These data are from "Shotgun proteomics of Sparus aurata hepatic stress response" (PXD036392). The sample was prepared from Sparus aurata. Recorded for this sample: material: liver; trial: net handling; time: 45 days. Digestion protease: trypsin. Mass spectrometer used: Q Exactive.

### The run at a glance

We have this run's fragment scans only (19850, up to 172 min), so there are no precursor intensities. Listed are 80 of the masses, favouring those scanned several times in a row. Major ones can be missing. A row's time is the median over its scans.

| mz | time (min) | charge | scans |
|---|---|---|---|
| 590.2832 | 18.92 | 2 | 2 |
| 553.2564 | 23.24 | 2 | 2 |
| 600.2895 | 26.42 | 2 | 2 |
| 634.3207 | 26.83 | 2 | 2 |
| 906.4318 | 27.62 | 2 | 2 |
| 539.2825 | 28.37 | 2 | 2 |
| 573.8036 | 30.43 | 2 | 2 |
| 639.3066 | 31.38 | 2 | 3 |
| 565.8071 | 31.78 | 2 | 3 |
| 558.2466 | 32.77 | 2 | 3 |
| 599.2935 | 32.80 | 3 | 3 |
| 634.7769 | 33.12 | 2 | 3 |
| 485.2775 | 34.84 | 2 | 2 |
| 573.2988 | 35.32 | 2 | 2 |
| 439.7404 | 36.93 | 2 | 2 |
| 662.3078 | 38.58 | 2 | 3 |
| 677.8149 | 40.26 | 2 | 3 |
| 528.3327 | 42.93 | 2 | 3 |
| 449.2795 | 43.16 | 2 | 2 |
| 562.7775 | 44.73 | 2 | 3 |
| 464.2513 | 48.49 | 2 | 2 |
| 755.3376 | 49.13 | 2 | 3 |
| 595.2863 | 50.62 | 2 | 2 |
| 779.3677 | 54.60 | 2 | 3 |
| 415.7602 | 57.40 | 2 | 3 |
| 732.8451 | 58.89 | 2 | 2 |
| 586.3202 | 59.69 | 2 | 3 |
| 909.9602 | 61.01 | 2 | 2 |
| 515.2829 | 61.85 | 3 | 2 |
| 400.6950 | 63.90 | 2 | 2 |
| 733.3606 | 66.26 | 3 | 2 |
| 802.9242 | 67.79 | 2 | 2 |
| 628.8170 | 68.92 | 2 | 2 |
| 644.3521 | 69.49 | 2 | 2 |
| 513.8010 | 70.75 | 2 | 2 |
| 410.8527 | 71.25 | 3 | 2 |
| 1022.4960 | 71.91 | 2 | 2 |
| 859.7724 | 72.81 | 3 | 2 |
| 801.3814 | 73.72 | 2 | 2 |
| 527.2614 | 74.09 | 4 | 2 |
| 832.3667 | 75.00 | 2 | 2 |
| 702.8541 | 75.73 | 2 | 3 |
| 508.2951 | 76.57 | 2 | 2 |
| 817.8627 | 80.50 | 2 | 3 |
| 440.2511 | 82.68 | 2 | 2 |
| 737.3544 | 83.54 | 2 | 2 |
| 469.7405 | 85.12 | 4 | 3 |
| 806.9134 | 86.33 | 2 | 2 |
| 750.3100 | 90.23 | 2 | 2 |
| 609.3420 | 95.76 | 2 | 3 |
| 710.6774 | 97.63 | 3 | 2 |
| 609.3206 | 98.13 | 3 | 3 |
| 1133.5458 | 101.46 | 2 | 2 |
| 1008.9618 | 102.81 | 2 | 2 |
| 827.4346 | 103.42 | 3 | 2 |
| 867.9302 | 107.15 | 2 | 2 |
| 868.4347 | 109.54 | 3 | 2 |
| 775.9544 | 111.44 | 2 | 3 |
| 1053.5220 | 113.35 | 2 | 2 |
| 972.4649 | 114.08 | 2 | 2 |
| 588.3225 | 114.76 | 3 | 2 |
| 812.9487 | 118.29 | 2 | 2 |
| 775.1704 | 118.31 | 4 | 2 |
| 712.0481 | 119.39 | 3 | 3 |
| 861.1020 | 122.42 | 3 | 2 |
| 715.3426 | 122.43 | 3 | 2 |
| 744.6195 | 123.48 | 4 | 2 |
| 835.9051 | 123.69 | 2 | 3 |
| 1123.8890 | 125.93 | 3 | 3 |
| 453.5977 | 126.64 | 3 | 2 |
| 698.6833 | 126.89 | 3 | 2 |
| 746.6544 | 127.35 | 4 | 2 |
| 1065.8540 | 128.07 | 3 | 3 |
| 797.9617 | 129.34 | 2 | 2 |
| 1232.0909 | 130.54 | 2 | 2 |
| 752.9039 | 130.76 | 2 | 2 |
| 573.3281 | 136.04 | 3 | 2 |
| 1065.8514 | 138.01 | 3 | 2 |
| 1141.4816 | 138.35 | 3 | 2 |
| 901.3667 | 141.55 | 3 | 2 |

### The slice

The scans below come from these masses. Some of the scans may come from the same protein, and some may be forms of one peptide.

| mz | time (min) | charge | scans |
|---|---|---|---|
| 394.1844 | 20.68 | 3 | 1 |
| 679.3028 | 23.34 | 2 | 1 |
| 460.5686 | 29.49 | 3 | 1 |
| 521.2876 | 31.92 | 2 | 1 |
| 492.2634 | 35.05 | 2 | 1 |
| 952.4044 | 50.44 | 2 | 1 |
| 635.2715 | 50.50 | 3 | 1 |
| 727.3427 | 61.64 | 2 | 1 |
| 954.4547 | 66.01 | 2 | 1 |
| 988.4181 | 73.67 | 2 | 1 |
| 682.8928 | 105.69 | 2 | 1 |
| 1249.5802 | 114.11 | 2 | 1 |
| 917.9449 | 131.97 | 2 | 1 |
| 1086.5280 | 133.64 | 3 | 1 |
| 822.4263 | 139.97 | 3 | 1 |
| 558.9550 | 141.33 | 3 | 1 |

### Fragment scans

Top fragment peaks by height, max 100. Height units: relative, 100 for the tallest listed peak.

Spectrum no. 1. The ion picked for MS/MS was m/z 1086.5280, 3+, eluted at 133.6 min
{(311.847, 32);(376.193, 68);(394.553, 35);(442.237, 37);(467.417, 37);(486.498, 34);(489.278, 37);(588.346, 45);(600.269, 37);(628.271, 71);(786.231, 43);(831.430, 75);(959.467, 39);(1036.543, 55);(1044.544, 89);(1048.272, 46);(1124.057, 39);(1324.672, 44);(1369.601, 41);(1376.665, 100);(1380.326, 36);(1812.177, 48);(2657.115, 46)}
Peak labels:
376.19	y3
489.28	y4
588.35	y5
831.43	y7
1044.54	y9
1376.67	y12
628.27	b5
1036.54	b9
Proposed peptide: LDDHFPLVVWQTGSGTQSNMNVNEVISNR - 90%
Protein: Fumarate hydratase, mitochondrial (FH, A0A671VNF3)

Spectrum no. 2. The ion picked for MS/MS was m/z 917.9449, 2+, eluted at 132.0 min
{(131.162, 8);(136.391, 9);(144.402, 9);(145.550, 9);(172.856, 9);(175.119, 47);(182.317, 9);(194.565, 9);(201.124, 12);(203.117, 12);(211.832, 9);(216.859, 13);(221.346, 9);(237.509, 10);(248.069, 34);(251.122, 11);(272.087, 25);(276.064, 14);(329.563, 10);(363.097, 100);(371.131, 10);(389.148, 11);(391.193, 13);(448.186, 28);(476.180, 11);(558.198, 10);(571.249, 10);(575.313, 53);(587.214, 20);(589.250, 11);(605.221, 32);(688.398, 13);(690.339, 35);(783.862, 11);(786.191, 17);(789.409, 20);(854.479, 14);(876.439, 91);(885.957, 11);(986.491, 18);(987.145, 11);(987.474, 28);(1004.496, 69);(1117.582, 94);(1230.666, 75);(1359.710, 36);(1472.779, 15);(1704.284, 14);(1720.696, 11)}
Peak labels:
175.12	y1
391.19	y3
575.31	y5
690.34	y6
789.41	y7
876.44	y8
1004.50	y9
1117.58	y10
1230.67	y11
1359.71	y12
1472.78	y13
248.07	b2
363.10	b3
476.18	b4
605.22	b5
986.49	y9-18
987.47	y9-17
587.21	b5-18
448.19	a4
276.06	int. C(cam)D
389.15	int. C(cam)DI
Proposed peptide: SC(cam)DIELLQSVDALTDR - 99%
Protein: thiopurine S-methyltransferase (LOC115578729, A0A671VXK9)

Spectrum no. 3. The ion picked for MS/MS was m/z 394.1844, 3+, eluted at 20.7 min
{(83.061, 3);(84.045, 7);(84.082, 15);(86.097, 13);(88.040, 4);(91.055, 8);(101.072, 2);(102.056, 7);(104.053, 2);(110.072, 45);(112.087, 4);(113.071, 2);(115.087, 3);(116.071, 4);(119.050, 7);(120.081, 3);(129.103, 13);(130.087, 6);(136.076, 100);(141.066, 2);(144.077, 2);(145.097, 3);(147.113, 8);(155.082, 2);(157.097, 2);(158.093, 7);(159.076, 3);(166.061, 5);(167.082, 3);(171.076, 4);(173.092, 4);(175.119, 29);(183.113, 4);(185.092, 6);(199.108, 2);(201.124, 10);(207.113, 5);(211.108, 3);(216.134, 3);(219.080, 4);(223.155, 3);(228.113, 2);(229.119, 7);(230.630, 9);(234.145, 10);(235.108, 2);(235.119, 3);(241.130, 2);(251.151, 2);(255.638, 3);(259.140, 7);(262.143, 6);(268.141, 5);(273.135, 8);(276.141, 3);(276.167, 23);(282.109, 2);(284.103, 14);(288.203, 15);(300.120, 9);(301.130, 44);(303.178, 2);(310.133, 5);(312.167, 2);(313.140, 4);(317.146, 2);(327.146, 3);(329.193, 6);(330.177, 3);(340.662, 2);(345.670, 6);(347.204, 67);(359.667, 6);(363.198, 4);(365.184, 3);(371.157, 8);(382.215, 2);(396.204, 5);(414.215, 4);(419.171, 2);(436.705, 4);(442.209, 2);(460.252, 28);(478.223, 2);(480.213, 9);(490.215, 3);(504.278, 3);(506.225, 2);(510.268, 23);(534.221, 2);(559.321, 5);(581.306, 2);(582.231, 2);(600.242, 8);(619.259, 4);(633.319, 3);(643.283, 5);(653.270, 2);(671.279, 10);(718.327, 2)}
Peak labels:
175.12	y1
276.17	y2
347.20	y3
510.27	y4
255.64	y4(2+)
581.31	y5
301.13	b2
600.24	b5
671.28	b6
158.09	y1-17
259.14	y2-17
329.19	y3-18
330.18	y3-17
582.23	b5-18
653.27	b6-18
273.14	a2
643.28	a6
145.10	int. AT-28
155.08	int. AT-18
157.10	int. PS-28
167.08	int. PS-18
173.09	int. AT
185.09	int. PS
207.11	int. AY-28
235.11	int. AY
235.12	int. HP
282.11	int. PSD-18
300.12	int. PSD
371.16	int. PSDA
534.22	int. PSDAY
88.04	imm(D)
110.07	imm(H)
112.09	imm(R-17)
136.08	imm(Y)
Proposed peptide: YHPSDAYATR - 99%
Protein: Anion exchange protein (SLC4A1, A0A671YQ03)

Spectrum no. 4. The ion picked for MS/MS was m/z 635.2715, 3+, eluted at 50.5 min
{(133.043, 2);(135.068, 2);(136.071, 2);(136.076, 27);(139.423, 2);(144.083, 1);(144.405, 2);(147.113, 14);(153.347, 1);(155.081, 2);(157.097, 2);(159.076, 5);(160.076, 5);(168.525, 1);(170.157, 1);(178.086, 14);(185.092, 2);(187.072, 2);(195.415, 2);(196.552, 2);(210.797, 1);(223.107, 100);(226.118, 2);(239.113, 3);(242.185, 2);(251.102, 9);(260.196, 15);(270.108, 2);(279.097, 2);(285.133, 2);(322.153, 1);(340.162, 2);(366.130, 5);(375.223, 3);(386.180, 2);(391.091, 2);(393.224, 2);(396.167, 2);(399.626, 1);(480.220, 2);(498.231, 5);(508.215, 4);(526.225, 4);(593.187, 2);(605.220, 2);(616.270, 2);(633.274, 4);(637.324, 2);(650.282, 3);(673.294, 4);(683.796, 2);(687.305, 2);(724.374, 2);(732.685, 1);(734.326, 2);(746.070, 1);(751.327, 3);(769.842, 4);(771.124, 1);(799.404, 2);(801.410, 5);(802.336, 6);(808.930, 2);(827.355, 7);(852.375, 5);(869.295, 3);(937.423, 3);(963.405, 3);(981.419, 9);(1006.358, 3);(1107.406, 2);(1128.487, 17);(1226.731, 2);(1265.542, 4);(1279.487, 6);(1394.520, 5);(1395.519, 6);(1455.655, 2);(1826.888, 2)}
Peak labels:
147.11	y1
260.20	y2
375.22	y3
650.28	y5
751.33	y6
852.38	y7
981.42	y8
1128.49	y9
1265.54	y10
633.27	y10(2+)
683.80	y11(2+)
734.33	y12(2+)
769.84	y13(2+)
827.36	y14(2+)
251.10	b2
366.13	b3
242.19	y2-18
963.41	y8-18
223.11	a2
159.08	int. DA-28
187.07	int. DA
239.11	int. TH
279.10	int. YD
285.13	int. HF
322.15	int. TTH-18
340.16	int. TTH
386.18	int. THF
391.09	int. C(cam)DD
133.04	imm(C(cam))
136.08	imm(Y)
Proposed peptide: SYDATTHFETTC(cam)DDIK - 99%
Protein: Rab GDP dissociation inhibitor (GDI2, A0A671WSN2)

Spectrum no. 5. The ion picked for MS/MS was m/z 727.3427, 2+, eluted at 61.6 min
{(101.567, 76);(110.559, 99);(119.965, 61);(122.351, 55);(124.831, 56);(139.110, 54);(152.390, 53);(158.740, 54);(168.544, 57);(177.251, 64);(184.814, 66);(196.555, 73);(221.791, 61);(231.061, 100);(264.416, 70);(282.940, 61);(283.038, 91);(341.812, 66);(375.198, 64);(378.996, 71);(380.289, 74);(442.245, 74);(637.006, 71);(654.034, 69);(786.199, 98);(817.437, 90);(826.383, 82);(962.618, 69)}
Peak labels:
375.20	y3
817.44	y7
231.06	b2
Proposed peptide: DDVGSYTVEINNK - 90%
Protein: Ig-like domain-containing protein (A0A671W098)

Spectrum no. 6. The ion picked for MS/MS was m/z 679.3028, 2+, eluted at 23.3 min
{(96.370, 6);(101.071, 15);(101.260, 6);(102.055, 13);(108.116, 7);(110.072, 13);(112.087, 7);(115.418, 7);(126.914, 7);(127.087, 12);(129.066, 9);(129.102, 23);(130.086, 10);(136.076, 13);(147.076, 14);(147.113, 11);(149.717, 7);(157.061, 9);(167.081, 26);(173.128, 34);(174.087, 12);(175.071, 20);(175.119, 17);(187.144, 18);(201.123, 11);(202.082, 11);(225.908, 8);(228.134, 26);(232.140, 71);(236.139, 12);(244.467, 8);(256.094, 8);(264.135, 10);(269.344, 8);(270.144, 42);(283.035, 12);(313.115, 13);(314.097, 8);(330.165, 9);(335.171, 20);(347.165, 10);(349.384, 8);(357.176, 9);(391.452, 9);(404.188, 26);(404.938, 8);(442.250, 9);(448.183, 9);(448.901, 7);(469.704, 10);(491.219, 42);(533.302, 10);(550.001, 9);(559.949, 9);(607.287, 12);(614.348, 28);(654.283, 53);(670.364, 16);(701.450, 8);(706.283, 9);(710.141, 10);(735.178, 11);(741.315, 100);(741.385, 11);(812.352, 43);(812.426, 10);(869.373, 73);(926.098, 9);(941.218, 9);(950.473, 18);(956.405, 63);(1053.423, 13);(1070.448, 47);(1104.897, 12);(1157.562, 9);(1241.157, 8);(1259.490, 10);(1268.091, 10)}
Peak labels: no ion series assigned
Proposed peptide: no reliable match

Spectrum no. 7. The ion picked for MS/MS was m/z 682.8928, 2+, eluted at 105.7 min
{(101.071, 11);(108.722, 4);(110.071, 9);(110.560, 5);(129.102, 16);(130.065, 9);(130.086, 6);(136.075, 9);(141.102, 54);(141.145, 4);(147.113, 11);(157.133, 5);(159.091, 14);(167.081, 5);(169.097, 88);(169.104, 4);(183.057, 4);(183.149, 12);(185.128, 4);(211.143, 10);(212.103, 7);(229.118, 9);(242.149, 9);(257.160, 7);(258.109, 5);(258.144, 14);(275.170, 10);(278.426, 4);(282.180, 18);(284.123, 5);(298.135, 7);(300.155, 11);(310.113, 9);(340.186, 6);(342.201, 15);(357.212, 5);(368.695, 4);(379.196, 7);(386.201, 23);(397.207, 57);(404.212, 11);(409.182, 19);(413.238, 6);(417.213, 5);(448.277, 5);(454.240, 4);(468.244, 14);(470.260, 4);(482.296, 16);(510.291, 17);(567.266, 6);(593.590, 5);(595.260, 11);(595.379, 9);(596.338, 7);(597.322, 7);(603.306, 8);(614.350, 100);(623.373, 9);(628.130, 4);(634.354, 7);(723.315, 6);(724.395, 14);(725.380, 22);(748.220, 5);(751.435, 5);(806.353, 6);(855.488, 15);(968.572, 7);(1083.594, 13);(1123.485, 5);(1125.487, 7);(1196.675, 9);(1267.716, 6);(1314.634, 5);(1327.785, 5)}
Peak labels:
147.11	y1
275.17	y2
404.21	y3
614.35	y5
855.49	y7
968.57	y8
1083.59	y9
1196.68	y10
1267.72	y11
634.35	y11(2+)
169.10	b2
282.18	b3
397.21	b4
510.29	b5
623.37	b6
751.44	b7
129.10	y1-18
130.09	y1-17
257.16	y2-18
258.14	y2-17
386.20	y3-18
596.34	y5-18
597.32	y5-17
724.40	y6-18
725.38	y6-17
379.20	b4-18
141.10	a2
482.30	a5
595.38	a6
157.13	int. AL-28
183.15	int. PI-28
185.13	int. AL
211.14	int. PI
229.12	int. LD
242.15	int. LQ
258.11	int. EQ
300.16	int. ALD
340.19	int. PIE
342.20	int. LDL
413.24	int. ALDL
468.24	int. QPIE
470.26	int. DLLQ
101.07	imm(Q)
Proposed peptide: PALDLLQPIEQK - 99%
Protein: Rab GDP dissociation inhibitor (GDI2, A0A671WSN2)

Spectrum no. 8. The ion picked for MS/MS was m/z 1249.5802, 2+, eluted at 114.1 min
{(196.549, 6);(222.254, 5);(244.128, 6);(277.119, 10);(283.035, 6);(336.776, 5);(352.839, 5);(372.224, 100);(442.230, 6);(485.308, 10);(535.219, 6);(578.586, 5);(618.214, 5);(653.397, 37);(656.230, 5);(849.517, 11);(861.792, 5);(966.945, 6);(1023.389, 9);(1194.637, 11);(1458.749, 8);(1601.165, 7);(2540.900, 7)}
Peak labels:
372.22	y4
485.31	y5
653.40	y7
849.52	y9
1194.64	y12
1458.75	y14
535.22	b4-17
1023.39	b8-17
277.12	int. FE
Proposed peptide: QFFEENNMTYSEEPVPAIPGAK - 90%
Protein: thiopurine S-methyltransferase (LOC115578729, A0A671VXK9)

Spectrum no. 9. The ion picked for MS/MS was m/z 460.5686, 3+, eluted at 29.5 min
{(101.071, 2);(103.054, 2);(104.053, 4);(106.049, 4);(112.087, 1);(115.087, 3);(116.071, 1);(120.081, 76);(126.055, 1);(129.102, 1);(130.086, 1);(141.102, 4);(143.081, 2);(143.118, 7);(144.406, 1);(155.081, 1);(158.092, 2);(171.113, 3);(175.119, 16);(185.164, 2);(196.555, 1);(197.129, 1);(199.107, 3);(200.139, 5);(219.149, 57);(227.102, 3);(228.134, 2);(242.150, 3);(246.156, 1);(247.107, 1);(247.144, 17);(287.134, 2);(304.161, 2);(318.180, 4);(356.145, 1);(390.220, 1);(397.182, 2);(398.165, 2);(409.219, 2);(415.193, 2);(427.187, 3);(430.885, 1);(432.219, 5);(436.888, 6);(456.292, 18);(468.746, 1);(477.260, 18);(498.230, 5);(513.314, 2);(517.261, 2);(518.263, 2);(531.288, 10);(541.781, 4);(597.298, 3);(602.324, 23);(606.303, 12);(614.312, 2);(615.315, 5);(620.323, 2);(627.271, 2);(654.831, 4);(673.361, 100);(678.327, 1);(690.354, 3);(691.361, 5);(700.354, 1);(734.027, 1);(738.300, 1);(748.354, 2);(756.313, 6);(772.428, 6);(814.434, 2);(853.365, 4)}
Peak labels:
175.12	y1
246.16	y2
456.29	y4
700.35	y6
477.26	y8(2+)
541.78	y9(2+)
606.30	y10(2+)
654.83	y11(2+)
436.89	y11(3+)
158.09	y1-17
468.75	y8-17(2+)
597.30	y10-18(2+)
141.10	a2
112.09	imm(R-17)
Proposed peptide: APEEPREDPLAR - 99%
Protein: Anion exchange protein (SLC4A1, A0A671YQ03)

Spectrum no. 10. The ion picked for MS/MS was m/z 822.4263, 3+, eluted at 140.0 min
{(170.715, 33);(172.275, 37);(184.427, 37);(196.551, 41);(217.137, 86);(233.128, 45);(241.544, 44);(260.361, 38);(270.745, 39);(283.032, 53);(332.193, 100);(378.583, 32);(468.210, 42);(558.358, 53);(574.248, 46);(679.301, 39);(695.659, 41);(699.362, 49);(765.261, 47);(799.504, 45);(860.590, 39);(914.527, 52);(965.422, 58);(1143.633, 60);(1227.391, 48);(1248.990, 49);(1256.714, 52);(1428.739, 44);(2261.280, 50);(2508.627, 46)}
Peak labels:
332.19	y3
558.36	y5
799.50	y7
914.53	y8
1143.63	y10
1256.71	y11
217.14	a2
Proposed peptide: LMPYTETSTGQLTQDLQLLANK - 90%
Protein: Apolipoprotein Eb (apoeb, A0A2R2UKZ3)

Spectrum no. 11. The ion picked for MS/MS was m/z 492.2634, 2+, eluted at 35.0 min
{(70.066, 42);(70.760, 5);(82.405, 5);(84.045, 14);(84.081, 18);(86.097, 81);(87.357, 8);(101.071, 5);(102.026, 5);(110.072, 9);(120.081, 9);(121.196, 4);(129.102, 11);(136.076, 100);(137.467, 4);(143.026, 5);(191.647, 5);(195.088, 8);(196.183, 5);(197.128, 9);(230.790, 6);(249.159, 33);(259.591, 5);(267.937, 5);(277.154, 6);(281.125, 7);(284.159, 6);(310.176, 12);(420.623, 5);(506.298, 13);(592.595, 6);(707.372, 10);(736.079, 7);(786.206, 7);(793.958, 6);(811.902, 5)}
Peak labels:
310.18	y2
506.30	y4
707.37	y6
277.15	b2
129.10	y1-18
249.16	a2
197.13	int. PV
284.16	int. SPV
70.07	imm(P)
84.08	imm(K-17)
86.10	imm(L/I)
136.08	imm(Y)
Proposed peptide: LYNSPVYK - 90%
Protein: Uncharacterized protein (A0A671Y5V6)

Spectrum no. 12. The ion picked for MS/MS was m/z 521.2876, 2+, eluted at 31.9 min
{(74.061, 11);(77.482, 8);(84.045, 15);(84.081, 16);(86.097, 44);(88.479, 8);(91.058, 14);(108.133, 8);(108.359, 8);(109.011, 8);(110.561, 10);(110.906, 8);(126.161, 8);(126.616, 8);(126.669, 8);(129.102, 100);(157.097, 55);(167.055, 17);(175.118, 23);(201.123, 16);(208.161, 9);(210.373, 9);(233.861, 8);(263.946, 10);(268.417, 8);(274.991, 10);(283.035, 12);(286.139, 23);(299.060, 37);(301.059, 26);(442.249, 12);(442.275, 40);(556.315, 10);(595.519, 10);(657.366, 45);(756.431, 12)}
Peak labels:
175.12	y1
442.28	y4
556.32	y5
657.37	y6
756.43	y7
157.10	b2
286.14	b3
129.10	a2
201.12	int. VT
74.06	imm(T)
84.05	imm(E-18)
Proposed peptide: GVEVTNPAVR - 99%
Protein: Anion exchange protein (SLC4A1, A0A671YQ03)

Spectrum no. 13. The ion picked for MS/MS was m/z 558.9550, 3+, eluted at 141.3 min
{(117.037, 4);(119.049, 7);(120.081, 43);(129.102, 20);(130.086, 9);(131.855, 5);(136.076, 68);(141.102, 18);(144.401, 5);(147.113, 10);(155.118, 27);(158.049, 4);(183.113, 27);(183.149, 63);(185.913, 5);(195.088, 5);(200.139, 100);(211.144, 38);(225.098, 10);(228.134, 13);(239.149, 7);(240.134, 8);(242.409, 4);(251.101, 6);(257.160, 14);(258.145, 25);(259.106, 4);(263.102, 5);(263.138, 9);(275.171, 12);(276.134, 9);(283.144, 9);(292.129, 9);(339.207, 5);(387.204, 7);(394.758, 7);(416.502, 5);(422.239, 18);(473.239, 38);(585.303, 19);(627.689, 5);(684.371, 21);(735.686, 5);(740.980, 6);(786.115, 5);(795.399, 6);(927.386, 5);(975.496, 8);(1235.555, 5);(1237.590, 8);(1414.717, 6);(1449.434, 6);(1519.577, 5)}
Peak labels:
147.11	y1
275.17	y2
422.24	y3
585.30	y4
684.37	y5
975.50	y7
1237.59	y9
228.13	b2
129.10	y1-18
130.09	y1-17
257.16	y2-18
258.15	y2-17
795.40	y6-17
200.14	a2
183.15	int. IP-28
211.14	int. IP
263.10	int. FD
263.14	int. VY
276.13	int. FQ
292.13	int. YQ
473.24	int. PIFD
120.08	imm(F)
136.08	imm(Y)
Proposed peptide: NIPIFDYQVYFQK - 99%
Protein: Epoxide hydrolase 2, cytoplasmic (LOC115577027, A0A671Z0Y3)

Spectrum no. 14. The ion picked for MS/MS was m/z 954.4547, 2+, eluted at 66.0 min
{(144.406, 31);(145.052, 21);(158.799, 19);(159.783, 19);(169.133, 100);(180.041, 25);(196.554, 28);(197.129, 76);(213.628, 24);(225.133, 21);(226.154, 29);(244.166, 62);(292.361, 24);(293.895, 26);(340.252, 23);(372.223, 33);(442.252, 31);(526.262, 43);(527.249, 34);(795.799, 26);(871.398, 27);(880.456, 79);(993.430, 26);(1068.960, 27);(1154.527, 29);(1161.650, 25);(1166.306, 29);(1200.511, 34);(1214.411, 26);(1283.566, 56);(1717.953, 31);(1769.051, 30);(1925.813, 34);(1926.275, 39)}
Peak labels:
244.17	y2
372.22	y3
880.46	y7
1154.53	y9
1283.57	y10
197.13	b2
526.26	b5
226.15	y2-18
169.13	a2
Proposed peptide: PVSNQVEC(cam)NPYFTQPK - 90%
Protein: NADP-dependent oxidoreductase domain-containing protein (LOC115587196, A0A671YX22)

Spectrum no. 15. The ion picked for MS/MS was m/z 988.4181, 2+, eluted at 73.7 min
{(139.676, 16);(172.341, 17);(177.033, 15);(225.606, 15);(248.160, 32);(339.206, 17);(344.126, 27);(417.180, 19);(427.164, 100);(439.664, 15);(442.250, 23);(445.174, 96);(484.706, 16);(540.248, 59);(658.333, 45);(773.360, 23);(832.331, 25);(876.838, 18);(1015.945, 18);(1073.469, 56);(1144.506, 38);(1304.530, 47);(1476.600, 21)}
Peak labels:
248.16	y2
658.33	y5
773.36	y6
1073.47	y9
1144.51	y10
1304.53	y11
344.13	b3
445.17	b4
832.33	b7
427.16	b4-18
540.25	b5-18
417.18	a4
Proposed peptide: C(pyrocam)SLTLNC(cam)AGNEDHC(cam)ITK - 70%
Protein: UPAR/Ly6 domain-containing protein (LOC115567119, A0A671XIT9), if the peptide is right

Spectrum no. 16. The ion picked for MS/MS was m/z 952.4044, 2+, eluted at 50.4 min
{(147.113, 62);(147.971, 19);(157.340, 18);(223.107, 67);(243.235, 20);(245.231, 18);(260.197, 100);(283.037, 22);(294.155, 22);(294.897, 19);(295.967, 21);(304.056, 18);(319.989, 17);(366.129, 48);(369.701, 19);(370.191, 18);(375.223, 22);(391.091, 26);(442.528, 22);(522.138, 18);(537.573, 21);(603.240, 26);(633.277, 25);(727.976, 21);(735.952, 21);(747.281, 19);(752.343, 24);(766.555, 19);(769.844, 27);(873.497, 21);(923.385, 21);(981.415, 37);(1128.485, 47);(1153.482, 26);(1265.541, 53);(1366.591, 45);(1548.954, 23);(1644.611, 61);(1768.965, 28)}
The same neutral mass as scan 4, in a different charge state and at about the same time. The peaks in common include scan 4's y1, y2, y3, y8, y9, y10, y10(2+) and y13(2+).
Peak labels:
147.11	y1
260.20	y2
375.22	y3
981.42	y8
1128.49	y9
1265.54	y10
633.28	y10(2+)
1366.59	y11
769.84	y13(2+)
366.13	b3
923.39	b8
1153.48	b10
1644.61	b14
223.11	a2
391.09	int. C(cam)DD
Proposed peptide: SYDATTHFETTC(cam)DDIK - 99%
Protein: Rab GDP dissociation inhibitor (GDI2, A0A671WSN2)

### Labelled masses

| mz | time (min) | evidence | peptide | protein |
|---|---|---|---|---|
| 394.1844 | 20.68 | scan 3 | YHPSDAYATR | SLC4A1 |
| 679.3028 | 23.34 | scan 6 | unknown | - |
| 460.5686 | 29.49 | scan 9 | APEEPREDPLAR | SLC4A1 |
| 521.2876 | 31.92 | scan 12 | GVEVTNPAVR | SLC4A1 |
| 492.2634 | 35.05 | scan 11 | LYNSPVYK | Uncharacterized protein (A0A671Y5V6) |
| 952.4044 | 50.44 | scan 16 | SYDATTHFETTC(cam)DDIK | GDI2 |
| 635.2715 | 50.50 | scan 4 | SYDATTHFETTC(cam)DDIK | GDI2 |
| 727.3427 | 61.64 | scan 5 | DDVGSYTVEINNK | Ig-like domain-containing protein (A0A671W098) |
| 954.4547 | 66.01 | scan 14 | PVSNQVEC(cam)NPYFTQPK | NADP-dependent oxidoreductase domain-containing protein (A0A671YX22) |
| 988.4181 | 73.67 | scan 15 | C(pyrocam)SLTLNC(cam)AGNEDHC(cam)ITK (uncertain) | UPAR/Ly6 domain-containing protein (A0A671XIT9), if the peptide is right |
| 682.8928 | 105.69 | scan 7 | PALDLLQPIEQK | GDI2 |
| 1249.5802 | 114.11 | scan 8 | QFFEENNMTYSEEPVPAIPGAK | thiopurine S-methyltransferase (A0A671VXK9) |
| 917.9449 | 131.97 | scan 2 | SC(cam)DIELLQSVDALTDR | thiopurine S-methyltransferase (A0A671VXK9) |
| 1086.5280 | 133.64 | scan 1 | LDDHFPLVVWQTGSGTQSNMNVNEVISNR | Fumarate hydratase, mitochondrial (A0A671VNF3) |
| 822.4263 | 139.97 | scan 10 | LMPYTETSTGQLTQDLQLLANK | apoeb |
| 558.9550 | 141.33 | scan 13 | NIPIFDYQVYFQK | Epoxide hydrolase 2, cytoplasmic (A0A671Z0Y3) |

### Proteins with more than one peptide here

- Scans 2 and 8: 2 peptides of thiopurine S-methyltransferase (LOC115578729, A0A671VXK9). These scans cover residues 113-134 and 226-241 of its 262 residues.
- Scans 3, 9 and 12: 3 peptides of Anion exchange protein (SLC4A1, A0A671YQ03). These scans cover residues 348-359, 646-655 and 823-832 of its 915 residues.
- Scans 4, 7 and 16: 2 peptides of Rab GDP dissociation inhibitor (GDI2, A0A671WSN2). These scans cover residues 368-379 and 403-418 of its 446 residues.